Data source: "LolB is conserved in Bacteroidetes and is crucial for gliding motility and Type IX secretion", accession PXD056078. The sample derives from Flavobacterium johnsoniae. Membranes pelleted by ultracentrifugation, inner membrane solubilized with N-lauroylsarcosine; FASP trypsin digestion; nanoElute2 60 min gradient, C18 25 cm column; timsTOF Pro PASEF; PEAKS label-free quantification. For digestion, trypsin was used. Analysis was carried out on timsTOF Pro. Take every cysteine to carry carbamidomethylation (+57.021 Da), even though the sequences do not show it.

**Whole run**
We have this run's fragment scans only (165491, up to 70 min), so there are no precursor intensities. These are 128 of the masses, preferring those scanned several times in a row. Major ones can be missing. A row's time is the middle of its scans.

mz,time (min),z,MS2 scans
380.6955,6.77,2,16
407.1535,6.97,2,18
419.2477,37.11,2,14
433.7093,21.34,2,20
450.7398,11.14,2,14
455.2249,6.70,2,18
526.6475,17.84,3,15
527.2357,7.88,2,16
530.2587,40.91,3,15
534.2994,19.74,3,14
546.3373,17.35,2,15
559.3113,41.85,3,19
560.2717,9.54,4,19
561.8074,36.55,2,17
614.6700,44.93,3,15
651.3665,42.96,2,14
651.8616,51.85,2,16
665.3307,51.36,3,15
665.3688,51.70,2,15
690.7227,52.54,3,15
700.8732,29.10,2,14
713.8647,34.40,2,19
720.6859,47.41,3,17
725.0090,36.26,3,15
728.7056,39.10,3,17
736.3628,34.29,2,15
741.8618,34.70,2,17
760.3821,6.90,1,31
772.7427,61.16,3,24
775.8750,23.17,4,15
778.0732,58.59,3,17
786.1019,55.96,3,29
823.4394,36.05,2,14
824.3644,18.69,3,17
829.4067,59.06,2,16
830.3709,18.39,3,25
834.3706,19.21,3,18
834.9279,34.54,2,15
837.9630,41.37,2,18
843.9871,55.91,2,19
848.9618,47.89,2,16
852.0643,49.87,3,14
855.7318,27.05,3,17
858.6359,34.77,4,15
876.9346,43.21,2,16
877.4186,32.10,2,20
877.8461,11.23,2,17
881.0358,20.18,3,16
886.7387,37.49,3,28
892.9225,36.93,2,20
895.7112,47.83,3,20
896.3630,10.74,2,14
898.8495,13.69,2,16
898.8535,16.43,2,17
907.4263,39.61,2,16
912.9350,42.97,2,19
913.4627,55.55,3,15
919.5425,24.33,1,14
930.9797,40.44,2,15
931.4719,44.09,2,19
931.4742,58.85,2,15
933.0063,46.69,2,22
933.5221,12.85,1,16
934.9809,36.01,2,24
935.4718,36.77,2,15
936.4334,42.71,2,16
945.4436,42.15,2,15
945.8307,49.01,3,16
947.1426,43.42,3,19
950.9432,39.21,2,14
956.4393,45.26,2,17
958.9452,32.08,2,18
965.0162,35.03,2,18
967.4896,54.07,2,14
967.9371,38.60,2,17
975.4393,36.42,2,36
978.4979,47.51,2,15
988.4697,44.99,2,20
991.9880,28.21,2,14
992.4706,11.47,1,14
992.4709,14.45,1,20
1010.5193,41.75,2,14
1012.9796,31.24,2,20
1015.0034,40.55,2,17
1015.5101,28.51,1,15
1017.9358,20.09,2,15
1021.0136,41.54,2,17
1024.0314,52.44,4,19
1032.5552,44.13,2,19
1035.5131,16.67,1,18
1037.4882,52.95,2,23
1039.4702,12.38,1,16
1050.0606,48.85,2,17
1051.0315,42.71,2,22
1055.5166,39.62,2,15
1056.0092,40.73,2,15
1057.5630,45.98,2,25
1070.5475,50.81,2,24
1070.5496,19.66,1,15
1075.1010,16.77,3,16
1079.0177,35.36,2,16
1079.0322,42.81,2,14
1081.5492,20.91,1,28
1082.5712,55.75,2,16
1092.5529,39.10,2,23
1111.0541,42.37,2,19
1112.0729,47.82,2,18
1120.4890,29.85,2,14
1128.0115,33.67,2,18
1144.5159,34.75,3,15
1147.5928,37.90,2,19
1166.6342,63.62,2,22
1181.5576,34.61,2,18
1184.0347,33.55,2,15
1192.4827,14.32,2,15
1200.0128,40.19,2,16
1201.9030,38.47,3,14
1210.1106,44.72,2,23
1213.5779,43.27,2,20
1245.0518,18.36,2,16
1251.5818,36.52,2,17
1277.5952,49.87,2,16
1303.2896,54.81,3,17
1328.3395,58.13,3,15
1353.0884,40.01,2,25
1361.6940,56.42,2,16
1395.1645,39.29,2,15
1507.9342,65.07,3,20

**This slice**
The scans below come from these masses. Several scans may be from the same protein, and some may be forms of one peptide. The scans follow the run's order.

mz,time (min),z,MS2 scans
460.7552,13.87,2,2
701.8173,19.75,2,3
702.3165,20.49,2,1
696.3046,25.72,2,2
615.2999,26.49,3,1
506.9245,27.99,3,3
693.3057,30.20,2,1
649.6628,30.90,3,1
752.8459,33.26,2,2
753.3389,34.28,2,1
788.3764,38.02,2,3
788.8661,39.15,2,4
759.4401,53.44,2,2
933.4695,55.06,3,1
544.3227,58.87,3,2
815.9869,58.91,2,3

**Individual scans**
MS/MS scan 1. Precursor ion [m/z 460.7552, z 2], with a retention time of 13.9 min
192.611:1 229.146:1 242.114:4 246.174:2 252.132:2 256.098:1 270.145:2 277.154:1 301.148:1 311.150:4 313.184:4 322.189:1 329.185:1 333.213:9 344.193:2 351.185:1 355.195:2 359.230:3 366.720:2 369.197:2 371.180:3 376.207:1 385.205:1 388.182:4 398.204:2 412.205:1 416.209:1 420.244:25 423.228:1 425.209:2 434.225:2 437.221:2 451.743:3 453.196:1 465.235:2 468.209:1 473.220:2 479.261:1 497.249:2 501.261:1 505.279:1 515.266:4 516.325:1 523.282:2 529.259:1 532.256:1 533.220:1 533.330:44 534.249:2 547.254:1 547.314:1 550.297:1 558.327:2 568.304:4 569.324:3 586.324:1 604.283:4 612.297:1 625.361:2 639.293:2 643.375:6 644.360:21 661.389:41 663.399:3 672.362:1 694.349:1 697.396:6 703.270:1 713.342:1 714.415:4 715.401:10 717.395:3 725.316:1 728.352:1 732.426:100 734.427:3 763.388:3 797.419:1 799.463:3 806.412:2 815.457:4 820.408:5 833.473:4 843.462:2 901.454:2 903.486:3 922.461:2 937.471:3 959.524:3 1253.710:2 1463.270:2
Call: STAQLSSVK (prob. 99%)
Protein: TonB-dependent siderophore receptor (Fjoh_2280, A5FHK7)
Peaks accounted for:
333.213 → y3
420.244 → y4
533.330 → y5
661.389 → y6
732.426 → y7
366.720 → y7 2+
833.473 → y8
388.182 → b4
643.375 → y6-H2O
644.360 → y6-NH3
322.189 → y6-H2O 2+
714.415 → y7-H2O
715.401 → y7-NH3
815.457 → y8-H2O
242.114 → b3-H2O
301.148 → internal TAQ
329.185 → internal QLS

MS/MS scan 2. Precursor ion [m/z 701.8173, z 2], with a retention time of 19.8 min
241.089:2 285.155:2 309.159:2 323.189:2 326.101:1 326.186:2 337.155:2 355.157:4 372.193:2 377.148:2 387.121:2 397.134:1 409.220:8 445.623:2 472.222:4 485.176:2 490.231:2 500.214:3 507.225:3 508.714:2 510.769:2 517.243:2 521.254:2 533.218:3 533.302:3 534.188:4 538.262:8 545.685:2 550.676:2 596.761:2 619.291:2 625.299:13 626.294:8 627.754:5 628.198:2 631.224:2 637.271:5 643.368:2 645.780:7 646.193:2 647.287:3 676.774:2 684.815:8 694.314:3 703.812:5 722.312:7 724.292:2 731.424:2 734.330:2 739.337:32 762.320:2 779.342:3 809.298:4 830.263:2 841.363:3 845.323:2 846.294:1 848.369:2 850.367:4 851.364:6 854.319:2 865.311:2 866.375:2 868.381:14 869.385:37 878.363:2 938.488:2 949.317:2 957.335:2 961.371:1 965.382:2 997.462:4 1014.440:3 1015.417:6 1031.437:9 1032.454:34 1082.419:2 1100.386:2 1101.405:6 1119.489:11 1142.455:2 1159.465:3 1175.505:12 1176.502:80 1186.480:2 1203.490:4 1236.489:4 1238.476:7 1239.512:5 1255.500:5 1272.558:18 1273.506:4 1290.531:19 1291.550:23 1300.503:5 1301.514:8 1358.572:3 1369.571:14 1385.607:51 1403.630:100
Call: INGSYENSESFR (prob. 99%)
Protein: TonB-dependent siderophore receptor (Fjoh_2280, A5FHK7)
Peaks accounted for:
409.220 → y3
538.262 → y4
625.299 → y5
739.337 → y6
868.381 → y7
1031.437 → y8
1175.505 → y10
285.155 → b3
372.193 → b4
722.312 → y6-NH3
850.367 → y7-H2O
851.364 → y7-NH3
507.225 → y8-H2O 2+
355.157 → b4-NH3
517.243 → b5-H2O

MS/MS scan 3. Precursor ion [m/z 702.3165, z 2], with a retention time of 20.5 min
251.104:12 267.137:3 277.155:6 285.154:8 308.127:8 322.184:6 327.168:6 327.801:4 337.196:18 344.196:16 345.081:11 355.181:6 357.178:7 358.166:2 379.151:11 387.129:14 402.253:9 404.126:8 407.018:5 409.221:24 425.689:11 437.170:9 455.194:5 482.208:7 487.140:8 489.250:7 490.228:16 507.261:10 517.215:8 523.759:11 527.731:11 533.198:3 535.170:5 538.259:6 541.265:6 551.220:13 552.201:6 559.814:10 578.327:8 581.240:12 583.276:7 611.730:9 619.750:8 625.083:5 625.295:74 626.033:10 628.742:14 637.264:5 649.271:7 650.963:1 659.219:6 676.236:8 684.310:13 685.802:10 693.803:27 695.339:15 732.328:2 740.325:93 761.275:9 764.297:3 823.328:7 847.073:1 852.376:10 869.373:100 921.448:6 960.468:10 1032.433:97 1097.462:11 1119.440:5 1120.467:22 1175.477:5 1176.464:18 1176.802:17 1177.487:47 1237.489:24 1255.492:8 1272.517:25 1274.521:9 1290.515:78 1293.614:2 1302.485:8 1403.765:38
Compared with scan 2, the neutral mass is about 1.00 Da heavier. The peaks in common include scan 2's b3, y3, y4 and y5. Shifted by that mass: scan 2's y6 to 740.325, y7 to 869.373, y8 to 1032.433.
Call: INGSYEN(+0.98)SESFR (prob. 90%)
Protein: TonB-dependent siderophore receptor (Fjoh_2280, A5FHK7)
Peaks accounted for:
322.184 → y2
409.221 → y3
538.259 → y4
625.295 → y5
740.325 → y6
869.373 → y7
1032.433 → y8
1119.440 → y9
1176.464 → y10
1290.515 → y11
285.154 → b3
551.220 → y9-H2O 2+
1272.517 → y11-H2O
637.264 → y11-NH3 2+
693.803 → precursor-NH3 2+

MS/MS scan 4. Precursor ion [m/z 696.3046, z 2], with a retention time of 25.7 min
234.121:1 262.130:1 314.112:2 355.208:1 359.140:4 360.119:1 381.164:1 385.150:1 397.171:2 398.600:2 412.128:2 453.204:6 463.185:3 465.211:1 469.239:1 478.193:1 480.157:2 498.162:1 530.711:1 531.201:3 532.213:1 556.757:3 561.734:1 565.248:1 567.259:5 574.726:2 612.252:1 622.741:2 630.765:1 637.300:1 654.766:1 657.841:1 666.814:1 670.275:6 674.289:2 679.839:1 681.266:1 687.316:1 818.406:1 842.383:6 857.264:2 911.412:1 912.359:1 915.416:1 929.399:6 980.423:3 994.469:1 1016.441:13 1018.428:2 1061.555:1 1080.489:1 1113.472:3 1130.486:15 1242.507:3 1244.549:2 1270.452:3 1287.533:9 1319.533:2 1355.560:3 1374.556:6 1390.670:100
Call: NFNSSFQNYDR (prob. 99%)
Protein: TonB-dependent siderophore receptor (Fjoh_2280, A5FHK7)
Peaks accounted for:
453.204 → y3
567.259 → y4
842.383 → y6
929.399 → y7
465.211 → y7 2+
1016.441 → y8
1130.486 → y9
463.185 → b4
911.412 → y7-H2O
1113.472 → y9-NH3
630.765 → y10-NH3 2+
359.140 → b3-NH3
532.213 → b5-H2O
234.121 → a2

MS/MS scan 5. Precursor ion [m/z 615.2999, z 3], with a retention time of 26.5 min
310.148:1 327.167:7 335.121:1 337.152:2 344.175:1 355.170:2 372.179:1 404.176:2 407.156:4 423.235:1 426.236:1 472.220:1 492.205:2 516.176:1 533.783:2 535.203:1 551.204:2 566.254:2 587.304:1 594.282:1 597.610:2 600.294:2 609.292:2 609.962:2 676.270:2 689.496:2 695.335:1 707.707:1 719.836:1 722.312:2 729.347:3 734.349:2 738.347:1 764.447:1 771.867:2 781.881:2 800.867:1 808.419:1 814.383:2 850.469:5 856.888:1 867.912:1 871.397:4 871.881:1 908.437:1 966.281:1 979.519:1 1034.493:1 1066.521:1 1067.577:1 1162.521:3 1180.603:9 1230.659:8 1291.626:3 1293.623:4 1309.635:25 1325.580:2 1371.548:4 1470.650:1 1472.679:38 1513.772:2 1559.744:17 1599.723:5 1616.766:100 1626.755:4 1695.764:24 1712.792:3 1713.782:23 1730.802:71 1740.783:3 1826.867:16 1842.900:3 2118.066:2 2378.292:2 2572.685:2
Compared with scan 2, this peptide measures about 441.26 Da heavier. Shifted by that mass: that scan's y3 to 850.469 (y7 here), y4 to 979.519 (y8 here), y6 to 1180.603 (y10 here), y7 to 1309.635 (y11 here), y8 to 1472.679 (y12 here).
Call: INGSYENSESFRDVVK (prob. 99%)
Protein: TonB-dependent siderophore receptor (Fjoh_2280, A5FHK7)
Peaks accounted for:
850.469 → y7
979.519 → y8
533.783 → y9 2+
1180.603 → y10
1309.635 → y11
1472.679 → y12
1559.744 → y13
1616.766 → y14
1730.802 → y15
1291.626 → y11-H2O
771.867 → y13-NH3 2+
1599.723 → y14-NH3
1712.792 → y15-H2O
1713.782 → y15-NH3
856.888 → y15-H2O 2+
609.292 → precursor-H2O 3+
407.156 → internal YEN

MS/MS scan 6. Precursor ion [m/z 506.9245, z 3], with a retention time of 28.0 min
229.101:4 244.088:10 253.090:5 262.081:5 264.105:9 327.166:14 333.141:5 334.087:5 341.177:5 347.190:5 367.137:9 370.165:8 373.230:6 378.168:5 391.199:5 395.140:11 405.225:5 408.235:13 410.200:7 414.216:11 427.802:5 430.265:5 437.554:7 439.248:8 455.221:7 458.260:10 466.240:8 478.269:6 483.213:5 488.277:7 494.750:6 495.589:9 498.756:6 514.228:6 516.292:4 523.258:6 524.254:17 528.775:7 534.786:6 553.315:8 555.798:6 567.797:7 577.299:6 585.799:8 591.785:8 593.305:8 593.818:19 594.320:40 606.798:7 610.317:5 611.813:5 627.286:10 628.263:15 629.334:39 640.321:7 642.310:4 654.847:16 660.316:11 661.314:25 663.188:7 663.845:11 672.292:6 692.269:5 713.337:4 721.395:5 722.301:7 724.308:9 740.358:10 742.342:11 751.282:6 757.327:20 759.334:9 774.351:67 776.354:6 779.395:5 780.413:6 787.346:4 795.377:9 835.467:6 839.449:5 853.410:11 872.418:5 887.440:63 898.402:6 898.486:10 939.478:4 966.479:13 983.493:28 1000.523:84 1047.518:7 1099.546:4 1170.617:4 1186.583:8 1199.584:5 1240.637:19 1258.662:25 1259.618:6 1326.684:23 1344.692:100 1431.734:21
Call: SSSASVLLNHDFNK (prob. 99%)
Protein: TonB-dependent siderophore receptor (Fjoh_2280, A5FHK7)
Peaks accounted for:
523.258 → y4
660.316 → y5
774.351 → y6
887.440 → y7
1000.523 → y8
593.818 → y10 2+
629.334 → y11 2+
1344.692 → y12
1431.734 → y13
333.141 → b4
498.756 → b10 2+
391.199 → y3-NH3
642.310 → y5-H2O
757.327 → y6-NH3
983.493 → y8-NH3
1240.637 → y11-NH3
1326.684 → y12-H2O
663.845 → y12-H2O 2+
244.088 → b3-H2O
367.137 → internal NHD

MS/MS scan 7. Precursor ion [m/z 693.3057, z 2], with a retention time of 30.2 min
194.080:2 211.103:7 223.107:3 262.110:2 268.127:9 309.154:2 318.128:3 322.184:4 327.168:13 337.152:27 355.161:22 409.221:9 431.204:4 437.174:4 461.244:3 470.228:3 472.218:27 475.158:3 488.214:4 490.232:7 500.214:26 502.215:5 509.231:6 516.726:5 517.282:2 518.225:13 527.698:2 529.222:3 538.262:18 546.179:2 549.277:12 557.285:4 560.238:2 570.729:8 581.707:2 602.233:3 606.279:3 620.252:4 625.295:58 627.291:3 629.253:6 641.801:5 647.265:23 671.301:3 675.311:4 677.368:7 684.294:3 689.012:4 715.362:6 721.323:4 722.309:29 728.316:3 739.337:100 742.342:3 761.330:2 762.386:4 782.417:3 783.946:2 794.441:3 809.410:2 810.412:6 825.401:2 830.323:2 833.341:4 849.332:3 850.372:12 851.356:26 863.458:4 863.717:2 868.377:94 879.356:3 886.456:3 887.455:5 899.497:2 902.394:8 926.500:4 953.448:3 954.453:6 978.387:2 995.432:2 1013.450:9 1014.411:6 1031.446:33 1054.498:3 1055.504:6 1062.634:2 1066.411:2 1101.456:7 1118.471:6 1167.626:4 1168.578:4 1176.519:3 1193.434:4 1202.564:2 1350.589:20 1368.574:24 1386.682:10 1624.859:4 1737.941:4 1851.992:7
Against scan 2, this peptide measures about 17.02 Da lighter. The peaks in common include that scan's y3, y4, y5, y6, y7 and y8. Shifted by that mass: scan 2's b3 to 268.127, b4 to 355.161.
Call: IN(-17.03)GSYENSESFR (prob. 75%)
Protein: TonB-dependent siderophore receptor (Fjoh_2280, A5FHK7), if the peptide is right
Peaks accounted for:
322.184 → y2
409.221 → y3
538.262 → y4
625.295 → y5
739.337 → y6
868.377 → y7
1031.446 → y8
1118.471 → y9
268.127 → b3
355.161 → b4
518.225 → b5
647.265 → b6
721.323 → y6-H2O
722.309 → y6-NH3
850.372 → y7-H2O
851.356 → y7-NH3
1013.450 → y8-H2O
1014.411 → y8-NH3
1101.456 → y9-NH3
194.080 → b2-NH3
337.152 → b4-H2O
500.214 → b5-H2O
629.253 → b6-H2O
830.323 → b8-H2O
327.168 → a4
490.232 → a5
684.294 → precursor-H2O 2+

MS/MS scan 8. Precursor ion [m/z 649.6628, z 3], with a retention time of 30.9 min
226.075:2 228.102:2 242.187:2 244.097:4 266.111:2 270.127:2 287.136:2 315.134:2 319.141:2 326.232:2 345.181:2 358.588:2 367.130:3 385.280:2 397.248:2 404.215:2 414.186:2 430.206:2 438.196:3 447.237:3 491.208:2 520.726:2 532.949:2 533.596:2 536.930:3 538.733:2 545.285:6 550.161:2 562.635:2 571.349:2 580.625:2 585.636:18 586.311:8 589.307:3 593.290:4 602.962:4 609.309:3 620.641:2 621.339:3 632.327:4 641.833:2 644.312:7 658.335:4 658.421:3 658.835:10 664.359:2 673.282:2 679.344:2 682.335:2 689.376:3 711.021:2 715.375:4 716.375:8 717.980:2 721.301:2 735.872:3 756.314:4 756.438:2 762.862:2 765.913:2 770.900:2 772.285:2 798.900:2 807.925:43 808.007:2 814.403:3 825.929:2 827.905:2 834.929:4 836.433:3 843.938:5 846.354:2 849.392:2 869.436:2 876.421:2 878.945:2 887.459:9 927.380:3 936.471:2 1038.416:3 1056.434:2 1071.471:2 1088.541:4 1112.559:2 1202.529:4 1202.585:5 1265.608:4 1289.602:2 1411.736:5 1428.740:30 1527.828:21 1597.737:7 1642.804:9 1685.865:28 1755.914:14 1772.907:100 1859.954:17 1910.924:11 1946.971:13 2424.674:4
Against scan 6, this peptide measures about 428.21 Da heavier. Moved by the same mass, divided by the ion's charge: scan 6's y5 to 1088.541 (y8 here), y6 to 1202.585 (y9 here), y8 to 1428.740 (y11 here), y10 2+ to 807.925 (y13 2+ here), y12 to 1772.907 (y15 here).
Call: SSSASVLLNHDFNKNWK (prob. 99%)
Protein: TonB-dependent siderophore receptor (Fjoh_2280, A5FHK7)
Peaks accounted for:
447.237 → y3
689.376 → y5
836.433 → y6
1088.541 → y8
1202.585 → y9
658.335 → y10 2+
1428.740 → y11
1527.828 → y12
807.925 → y13 2+
1685.865 → y14
562.635 → y14 3+
1772.907 → y15
1859.954 → y16
632.327 → b7
430.206 → y3-NH3
1411.736 → y11-NH3
834.929 → y14-NH3 2+
1755.914 → y15-NH3
244.097 → b3-H2O
315.134 → b4-H2O
1597.737 → b15-NH3
798.900 → b15-H2O 2+
1946.971 → precursor
345.181 → internal SASV

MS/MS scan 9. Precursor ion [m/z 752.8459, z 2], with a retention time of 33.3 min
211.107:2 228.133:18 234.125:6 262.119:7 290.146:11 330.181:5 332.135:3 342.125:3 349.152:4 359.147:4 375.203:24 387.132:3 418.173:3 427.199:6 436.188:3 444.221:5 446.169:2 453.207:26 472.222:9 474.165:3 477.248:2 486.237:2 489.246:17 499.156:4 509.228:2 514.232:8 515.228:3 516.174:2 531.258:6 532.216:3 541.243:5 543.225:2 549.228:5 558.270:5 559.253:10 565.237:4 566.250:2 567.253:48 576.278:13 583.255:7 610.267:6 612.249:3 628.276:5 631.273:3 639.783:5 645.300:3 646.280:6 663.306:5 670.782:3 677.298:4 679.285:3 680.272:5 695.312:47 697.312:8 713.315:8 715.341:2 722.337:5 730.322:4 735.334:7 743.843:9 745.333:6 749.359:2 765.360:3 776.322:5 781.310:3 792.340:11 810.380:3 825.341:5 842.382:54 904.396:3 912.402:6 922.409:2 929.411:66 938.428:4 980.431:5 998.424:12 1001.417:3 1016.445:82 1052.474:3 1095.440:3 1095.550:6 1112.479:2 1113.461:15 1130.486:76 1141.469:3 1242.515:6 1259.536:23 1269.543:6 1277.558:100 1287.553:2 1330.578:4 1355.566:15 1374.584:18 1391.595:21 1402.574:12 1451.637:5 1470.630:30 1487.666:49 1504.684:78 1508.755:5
Relative to scan 4, this peptide measures about 113.08 Da heavier. Shared peaks include that scan's y3, y4, y6, y7, y8 and y9. Shifted by that mass: that scan's b4 to 576.278 (b5 here).
Call: LNFNSSFQNYDR (prob. 99%)
Protein: TonB-dependent siderophore receptor (Fjoh_2280, A5FHK7)
Peaks accounted for:
290.146 → y2
453.207 → y3
567.253 → y4
695.312 → y5
842.382 → y6
929.411 → y7
1016.445 → y8
1130.486 → y9
1277.558 → y10
1391.595 → y11
228.133 → b2
375.203 → b3
489.246 → b4
576.278 → b5
663.306 → b6
810.380 → b7
938.428 → b8
1052.474 → b9
1330.578 → b11
436.188 → y3-NH3
677.298 → y5-H2O
998.424 → y8-H2O
1112.479 → y9-H2O
1113.461 → y9-NH3
1259.536 → y10-H2O
1374.584 → y11-NH3
211.107 → b2-NH3
472.222 → b4-NH3
558.270 → b5-H2O
559.253 → b5-NH3
645.300 → b6-H2O
646.280 → b6-NH3
743.843 → precursor-H2O 2+
1504.684 → precursor
234.125 → internal NF-CO
262.119 → internal NF
349.152 → internal FNS

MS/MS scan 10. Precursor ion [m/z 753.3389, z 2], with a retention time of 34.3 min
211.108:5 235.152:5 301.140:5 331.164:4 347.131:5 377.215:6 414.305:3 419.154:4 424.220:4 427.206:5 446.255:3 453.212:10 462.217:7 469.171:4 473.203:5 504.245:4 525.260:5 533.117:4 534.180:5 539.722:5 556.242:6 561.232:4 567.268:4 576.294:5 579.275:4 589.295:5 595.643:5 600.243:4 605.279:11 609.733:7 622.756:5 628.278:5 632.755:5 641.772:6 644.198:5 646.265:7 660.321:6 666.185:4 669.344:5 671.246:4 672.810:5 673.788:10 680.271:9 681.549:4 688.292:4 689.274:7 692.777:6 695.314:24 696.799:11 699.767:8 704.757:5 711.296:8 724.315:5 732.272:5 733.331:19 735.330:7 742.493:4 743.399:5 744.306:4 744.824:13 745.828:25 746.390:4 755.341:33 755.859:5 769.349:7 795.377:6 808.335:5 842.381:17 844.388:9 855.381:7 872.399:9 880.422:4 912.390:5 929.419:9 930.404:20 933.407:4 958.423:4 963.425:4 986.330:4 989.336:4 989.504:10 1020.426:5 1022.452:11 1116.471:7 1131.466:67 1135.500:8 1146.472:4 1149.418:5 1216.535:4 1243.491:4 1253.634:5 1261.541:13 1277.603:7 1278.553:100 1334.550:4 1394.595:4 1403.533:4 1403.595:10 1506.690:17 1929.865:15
Relative to scan 9, this peptide measures about 0.99 Da heavier. Shared peaks include that scan's y3, y5, y6 and y7. Moved by the same mass: that scan's y9 to 1131.466, y10 to 1278.553.
Call: LNFN(+0.98)SSFQNYDR (prob. 95%)
Protein: TonB-dependent siderophore receptor (Fjoh_2280, A5FHK7)
Peaks accounted for:
453.212 → y3
695.314 → y5
842.381 → y6
929.419 → y7
1131.466 → y9
1278.553 → y10
696.799 → y11 2+
1216.535 → b10
912.390 → y7-NH3
688.292 → y11-NH3 2+
211.108 → b2-NH3
473.203 → b4-NH3
744.824 → precursor-NH3 2+

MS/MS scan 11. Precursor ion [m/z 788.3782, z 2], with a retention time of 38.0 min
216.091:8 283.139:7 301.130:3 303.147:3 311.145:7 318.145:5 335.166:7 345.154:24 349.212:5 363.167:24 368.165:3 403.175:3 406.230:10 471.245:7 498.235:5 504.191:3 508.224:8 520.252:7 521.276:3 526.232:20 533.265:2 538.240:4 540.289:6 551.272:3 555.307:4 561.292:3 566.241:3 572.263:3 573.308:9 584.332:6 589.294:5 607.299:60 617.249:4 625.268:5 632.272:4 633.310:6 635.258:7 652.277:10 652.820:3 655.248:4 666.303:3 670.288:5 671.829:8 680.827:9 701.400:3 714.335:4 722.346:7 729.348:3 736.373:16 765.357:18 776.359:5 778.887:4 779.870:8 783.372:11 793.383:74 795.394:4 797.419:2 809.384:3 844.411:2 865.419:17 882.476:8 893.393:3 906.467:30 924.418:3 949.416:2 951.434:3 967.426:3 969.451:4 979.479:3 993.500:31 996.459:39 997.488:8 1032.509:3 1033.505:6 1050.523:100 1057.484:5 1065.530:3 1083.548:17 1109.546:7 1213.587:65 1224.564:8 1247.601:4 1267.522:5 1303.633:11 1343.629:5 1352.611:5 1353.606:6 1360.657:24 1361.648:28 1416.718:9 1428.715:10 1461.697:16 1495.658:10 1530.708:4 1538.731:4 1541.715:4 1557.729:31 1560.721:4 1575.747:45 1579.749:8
Call: NTFYGSLWSNGTTK (prob. 99%)
Protein: TonB-dependent siderophore receptor (Fjoh_2280, A5FHK7)
Peaks accounted for:
349.212 → y3
406.230 → y4
607.299 → y6
793.383 → y7
906.467 → y8
993.500 → y9
1050.523 → y10
1213.587 → y11
1360.657 → y12
680.827 → y12 2+
1461.697 → y13
363.167 → b3
526.232 → b4
670.288 → b6
783.372 → b7
969.451 → b8
589.294 → y6-H2O
776.359 → y7-NH3
1032.509 → y10-H2O
1033.505 → y10-NH3
1343.629 → y12-NH3
671.829 → y12-H2O 2+
722.346 → y13-H2O 2+
345.154 → b3-H2O
508.224 → b4-H2O
652.277 → b6-H2O
765.357 → b7-H2O
951.434 → b8-H2O
335.166 → a3
498.235 → a4
779.870 → precursor-NH3 2+
1575.747 → precursor

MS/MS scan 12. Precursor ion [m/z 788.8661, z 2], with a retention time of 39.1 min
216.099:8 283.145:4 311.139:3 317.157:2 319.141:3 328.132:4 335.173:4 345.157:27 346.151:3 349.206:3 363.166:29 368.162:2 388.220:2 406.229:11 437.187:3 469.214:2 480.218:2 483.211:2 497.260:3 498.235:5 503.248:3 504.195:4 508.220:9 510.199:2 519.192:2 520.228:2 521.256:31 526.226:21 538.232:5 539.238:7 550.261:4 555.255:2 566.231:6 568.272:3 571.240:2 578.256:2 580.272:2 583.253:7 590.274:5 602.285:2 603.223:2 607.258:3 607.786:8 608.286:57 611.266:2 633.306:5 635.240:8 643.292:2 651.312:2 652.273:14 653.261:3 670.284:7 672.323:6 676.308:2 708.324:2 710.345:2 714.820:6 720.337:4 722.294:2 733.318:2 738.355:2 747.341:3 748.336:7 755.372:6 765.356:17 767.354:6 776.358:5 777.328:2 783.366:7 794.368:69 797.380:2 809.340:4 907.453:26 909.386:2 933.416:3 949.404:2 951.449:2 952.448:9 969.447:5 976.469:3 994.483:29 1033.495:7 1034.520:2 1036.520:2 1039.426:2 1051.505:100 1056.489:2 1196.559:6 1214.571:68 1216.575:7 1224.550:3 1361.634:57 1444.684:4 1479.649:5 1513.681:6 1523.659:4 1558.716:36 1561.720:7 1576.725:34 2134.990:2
Relative to scan 11, the neutral mass is about 0.98 Da heavier. Recurring here: scan 11's b3, b4, b6, b7, b8, y3 and y4. Shifted by that mass: that scan's y6 to 608.286, y7 to 794.368, y8 to 907.453, y9 to 994.483, y10 to 1051.505.
Call: NTFYGSLWSN(+0.98)GTTK (prob. 99%)
Protein: TonB-dependent siderophore receptor (Fjoh_2280, A5FHK7)
Peaks accounted for:
349.206 → y3
406.229 → y4
521.256 → y5
608.286 → y6
794.368 → y7
907.453 → y8
994.483 → y9
1051.505 → y10
1214.571 → y11
607.786 → y11 2+
1361.634 → y12
216.099 → b2
363.166 → b3
526.226 → b4
583.253 → b5
670.284 → b6
783.366 → b7
969.447 → b8
1056.489 → b9
388.220 → y4-H2O
503.248 → y5-H2O
590.274 → y6-H2O
776.358 → y7-H2O
976.469 → y9-H2O
1033.495 → y10-H2O
1196.559 → y11-H2O
672.323 → y12-H2O 2+
1444.684 → y13-H2O
345.157 → b3-H2O
508.220 → b4-H2O
566.231 → b5-NH3
652.273 → b6-H2O
653.261 → b6-NH3
765.356 → b7-H2O
335.173 → a3
498.235 → a4
555.255 → a5
755.372 → a7
1576.725 → precursor
283.145 → internal FY-CO
311.139 → internal FY
368.162 → internal FYG

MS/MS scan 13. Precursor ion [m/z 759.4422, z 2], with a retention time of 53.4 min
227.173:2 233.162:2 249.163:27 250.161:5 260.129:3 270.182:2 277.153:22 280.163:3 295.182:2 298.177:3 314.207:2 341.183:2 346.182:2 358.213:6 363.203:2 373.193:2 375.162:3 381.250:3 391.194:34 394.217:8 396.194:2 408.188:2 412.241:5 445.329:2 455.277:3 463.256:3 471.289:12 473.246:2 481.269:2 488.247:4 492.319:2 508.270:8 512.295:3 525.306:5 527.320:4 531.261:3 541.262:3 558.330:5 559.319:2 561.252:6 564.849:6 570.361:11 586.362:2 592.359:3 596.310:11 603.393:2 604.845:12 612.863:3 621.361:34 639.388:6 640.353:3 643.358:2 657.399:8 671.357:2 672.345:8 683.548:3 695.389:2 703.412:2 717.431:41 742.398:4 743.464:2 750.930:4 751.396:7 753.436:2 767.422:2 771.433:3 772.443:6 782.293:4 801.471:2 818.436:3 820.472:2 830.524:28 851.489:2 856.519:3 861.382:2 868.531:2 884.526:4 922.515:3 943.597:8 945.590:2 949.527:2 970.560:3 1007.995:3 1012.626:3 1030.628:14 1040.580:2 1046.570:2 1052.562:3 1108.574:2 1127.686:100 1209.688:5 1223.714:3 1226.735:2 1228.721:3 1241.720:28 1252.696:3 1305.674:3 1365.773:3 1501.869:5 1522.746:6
Call: YINPSLLFVINPK (prob. 99%)
Protein: TonB-dependent siderophore receptor (Fjoh_2280, A5FHK7)
Peaks accounted for:
358.213 → y3
471.289 → y4
570.361 → y5
717.431 → y6
830.524 → y7
943.597 → y8
1030.628 → y9
1127.686 → y10
1241.720 → y11
621.361 → y11 2+
277.153 → b2
391.194 → b3
488.247 → b4
341.183 → y3-NH3
1012.626 → y9-H2O
1223.714 → y11-H2O
612.863 → y11-NH3 2+
373.193 → b3-H2O
249.163 → a2
363.203 → a3
750.930 → precursor-NH3 2+
227.173 → internal LL
280.163 → internal PSL-H2O
298.177 → internal PSL
314.207 → internal SLL
558.330 → internal PSLLF
657.399 → internal PSLLFV

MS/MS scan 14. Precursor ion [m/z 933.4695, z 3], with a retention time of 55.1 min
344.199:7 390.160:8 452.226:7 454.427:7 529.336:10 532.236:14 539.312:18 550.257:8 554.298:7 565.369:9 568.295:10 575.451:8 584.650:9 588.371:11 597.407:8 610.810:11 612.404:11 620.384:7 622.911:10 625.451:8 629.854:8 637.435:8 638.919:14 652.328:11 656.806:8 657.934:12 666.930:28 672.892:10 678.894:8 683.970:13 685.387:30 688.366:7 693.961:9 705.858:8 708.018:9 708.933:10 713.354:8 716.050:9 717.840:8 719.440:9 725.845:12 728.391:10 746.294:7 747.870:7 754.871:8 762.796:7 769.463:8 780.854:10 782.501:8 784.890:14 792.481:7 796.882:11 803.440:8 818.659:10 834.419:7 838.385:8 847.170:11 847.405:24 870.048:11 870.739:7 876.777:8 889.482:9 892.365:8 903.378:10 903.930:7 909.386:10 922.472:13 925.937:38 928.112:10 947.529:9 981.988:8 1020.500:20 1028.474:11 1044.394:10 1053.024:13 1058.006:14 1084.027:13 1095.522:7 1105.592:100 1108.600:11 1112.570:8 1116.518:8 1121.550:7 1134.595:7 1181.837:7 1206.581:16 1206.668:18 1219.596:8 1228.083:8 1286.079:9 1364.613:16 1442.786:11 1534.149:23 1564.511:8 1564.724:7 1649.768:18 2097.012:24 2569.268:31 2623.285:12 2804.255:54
Call: TQITLQGDYLSADWTPDFGTGIIGTK (prob. 60%)
Protein: TonB-dependent siderophore receptor (Fjoh_2280, A5FHK7), if the peptide is right
Peaks accounted for:
588.371 → y6
1105.592 → y11
1121.550 → y21 2+
2569.268 → y24
685.387 → b6
1020.500 → b9
1219.596 → y23-H2O 2+
539.312 → b5-H2O

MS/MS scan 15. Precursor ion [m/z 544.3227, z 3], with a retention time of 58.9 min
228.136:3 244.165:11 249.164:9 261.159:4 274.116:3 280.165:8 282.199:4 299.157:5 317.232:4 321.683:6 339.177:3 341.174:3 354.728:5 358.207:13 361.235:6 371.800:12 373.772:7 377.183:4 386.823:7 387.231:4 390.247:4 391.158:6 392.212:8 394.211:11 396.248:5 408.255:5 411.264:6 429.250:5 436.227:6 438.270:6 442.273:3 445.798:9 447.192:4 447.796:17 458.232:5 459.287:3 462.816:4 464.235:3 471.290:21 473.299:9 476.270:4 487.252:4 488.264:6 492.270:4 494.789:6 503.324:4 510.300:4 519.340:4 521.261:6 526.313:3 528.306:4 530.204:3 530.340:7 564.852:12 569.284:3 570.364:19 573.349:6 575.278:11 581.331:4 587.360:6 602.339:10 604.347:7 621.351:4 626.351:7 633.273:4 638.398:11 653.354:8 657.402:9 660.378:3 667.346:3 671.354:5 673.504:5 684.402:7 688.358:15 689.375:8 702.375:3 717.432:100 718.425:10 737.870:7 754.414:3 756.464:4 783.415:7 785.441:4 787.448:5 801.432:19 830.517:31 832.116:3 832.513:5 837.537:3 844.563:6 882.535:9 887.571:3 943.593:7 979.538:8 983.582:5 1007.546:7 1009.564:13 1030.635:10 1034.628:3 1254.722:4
Compared with scan 13, this peptide measures about 113.08 Da heavier. The peaks in common include that scan's y3, y4, y5, y6, y7, y8 and y9.
Call: LYINPSLLFVINPK (prob. 99%)
Protein: TonB-dependent siderophore receptor (Fjoh_2280, A5FHK7)
Peaks accounted for:
244.165 → y2
358.207 → y3
471.290 → y4
570.364 → y5
717.432 → y6
830.517 → y7
943.593 → y8
1030.635 → y9
688.358 → b6
487.252 → b4-NH3
249.164 → a2

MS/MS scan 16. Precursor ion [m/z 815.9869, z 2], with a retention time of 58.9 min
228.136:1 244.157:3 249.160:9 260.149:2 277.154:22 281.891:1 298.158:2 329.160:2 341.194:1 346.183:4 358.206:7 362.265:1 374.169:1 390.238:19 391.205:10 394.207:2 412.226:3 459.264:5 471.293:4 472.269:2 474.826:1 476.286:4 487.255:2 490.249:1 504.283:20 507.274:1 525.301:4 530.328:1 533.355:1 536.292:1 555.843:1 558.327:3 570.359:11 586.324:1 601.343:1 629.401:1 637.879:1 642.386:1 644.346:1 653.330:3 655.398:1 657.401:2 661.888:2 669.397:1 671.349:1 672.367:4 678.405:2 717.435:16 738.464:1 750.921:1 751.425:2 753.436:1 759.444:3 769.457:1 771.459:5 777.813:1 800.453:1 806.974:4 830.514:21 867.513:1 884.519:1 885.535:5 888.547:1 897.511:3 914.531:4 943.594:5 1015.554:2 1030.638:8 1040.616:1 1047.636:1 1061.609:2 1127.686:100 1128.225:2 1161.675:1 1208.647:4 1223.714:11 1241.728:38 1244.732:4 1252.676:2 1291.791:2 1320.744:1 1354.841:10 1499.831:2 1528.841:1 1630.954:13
The same neutral mass as scan 15, in a different charge state and at about the same time. The peaks in common include that scan's y3, y4, y5, y6, y7, y8 and y9.
Call: LYINPSLLFVINPK (prob. 99%)
Protein: TonB-dependent siderophore receptor (Fjoh_2280, A5FHK7)
Peaks accounted for:
358.206 → y3
471.293 → y4
570.359 → y5
717.435 → y6
830.514 → y7
943.594 → y8
1030.638 → y9
1127.686 → y10
1241.728 → y11
759.444 → y13 2+
277.154 → b2
390.238 → b3
504.283 → b4
601.343 → b5
914.531 → b8
1061.609 → b9
1223.714 → y11-H2O
669.397 → y12-NH3 2+
750.921 → y13-NH3 2+
487.255 → b4-NH3
671.349 → b6-NH3
897.511 → b8-NH3
249.160 → a2
476.286 → a4
806.974 → precursor-H2O 2+
1630.954 → precursor
228.136 → internal IN
558.327 → internal PSLLF
657.401 → internal PSLLFV
751.425 → y13-NH3 2+ iso1

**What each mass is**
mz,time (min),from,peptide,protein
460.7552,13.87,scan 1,STAQLSSVK,TonB-dependent siderophore receptor (A5FHK7)
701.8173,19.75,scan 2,INGSYENSESFR,TonB-dependent siderophore receptor (A5FHK7)
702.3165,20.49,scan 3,INGSYEN(+0.98)SESFR,TonB-dependent siderophore receptor (A5FHK7)
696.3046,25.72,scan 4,NFNSSFQNYDR,TonB-dependent siderophore receptor (A5FHK7)
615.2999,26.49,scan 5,INGSYENSESFRDVVK,TonB-dependent siderophore receptor (A5FHK7)
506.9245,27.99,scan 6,SSSASVLLNHDFNK,TonB-dependent siderophore receptor (A5FHK7)
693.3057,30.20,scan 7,IN(-17.03)GSYENSESFR (uncertain),"TonB-dependent siderophore receptor (A5FHK7), if the peptide is right"
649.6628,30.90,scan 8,SSSASVLLNHDFNKNWK,TonB-dependent siderophore receptor (A5FHK7)
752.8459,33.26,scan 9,LNFNSSFQNYDR,TonB-dependent siderophore receptor (A5FHK7)
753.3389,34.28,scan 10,LNFN(+0.98)SSFQNYDR,TonB-dependent siderophore receptor (A5FHK7)
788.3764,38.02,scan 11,NTFYGSLWSNGTTK,TonB-dependent siderophore receptor (A5FHK7)
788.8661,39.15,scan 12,NTFYGSLWSN(+0.98)GTTK,TonB-dependent siderophore receptor (A5FHK7)
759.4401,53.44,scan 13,YINPSLLFVINPK,TonB-dependent siderophore receptor (A5FHK7)
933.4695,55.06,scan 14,TQITLQGDYLSADWTPDFGTGIIGTK (uncertain),"TonB-dependent siderophore receptor (A5FHK7), if the peptide is right"
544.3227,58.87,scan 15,LYINPSLLFVINPK,TonB-dependent siderophore receptor (A5FHK7)
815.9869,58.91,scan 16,LYINPSLLFVINPK,TonB-dependent siderophore receptor (A5FHK7)

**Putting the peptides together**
- Scans 1, 2, 3, 4, 5, 6, 8, 9, 10, 11, 12, 13, 15 and 16: 10 peptides of TonB-dependent siderophore receptor (Fjoh_2280, A5FHK7). These scans cover residues 207-222, 226-239, 272-314 and 318-326 of its 742 residues. Scans 7 and 14 may belong here too.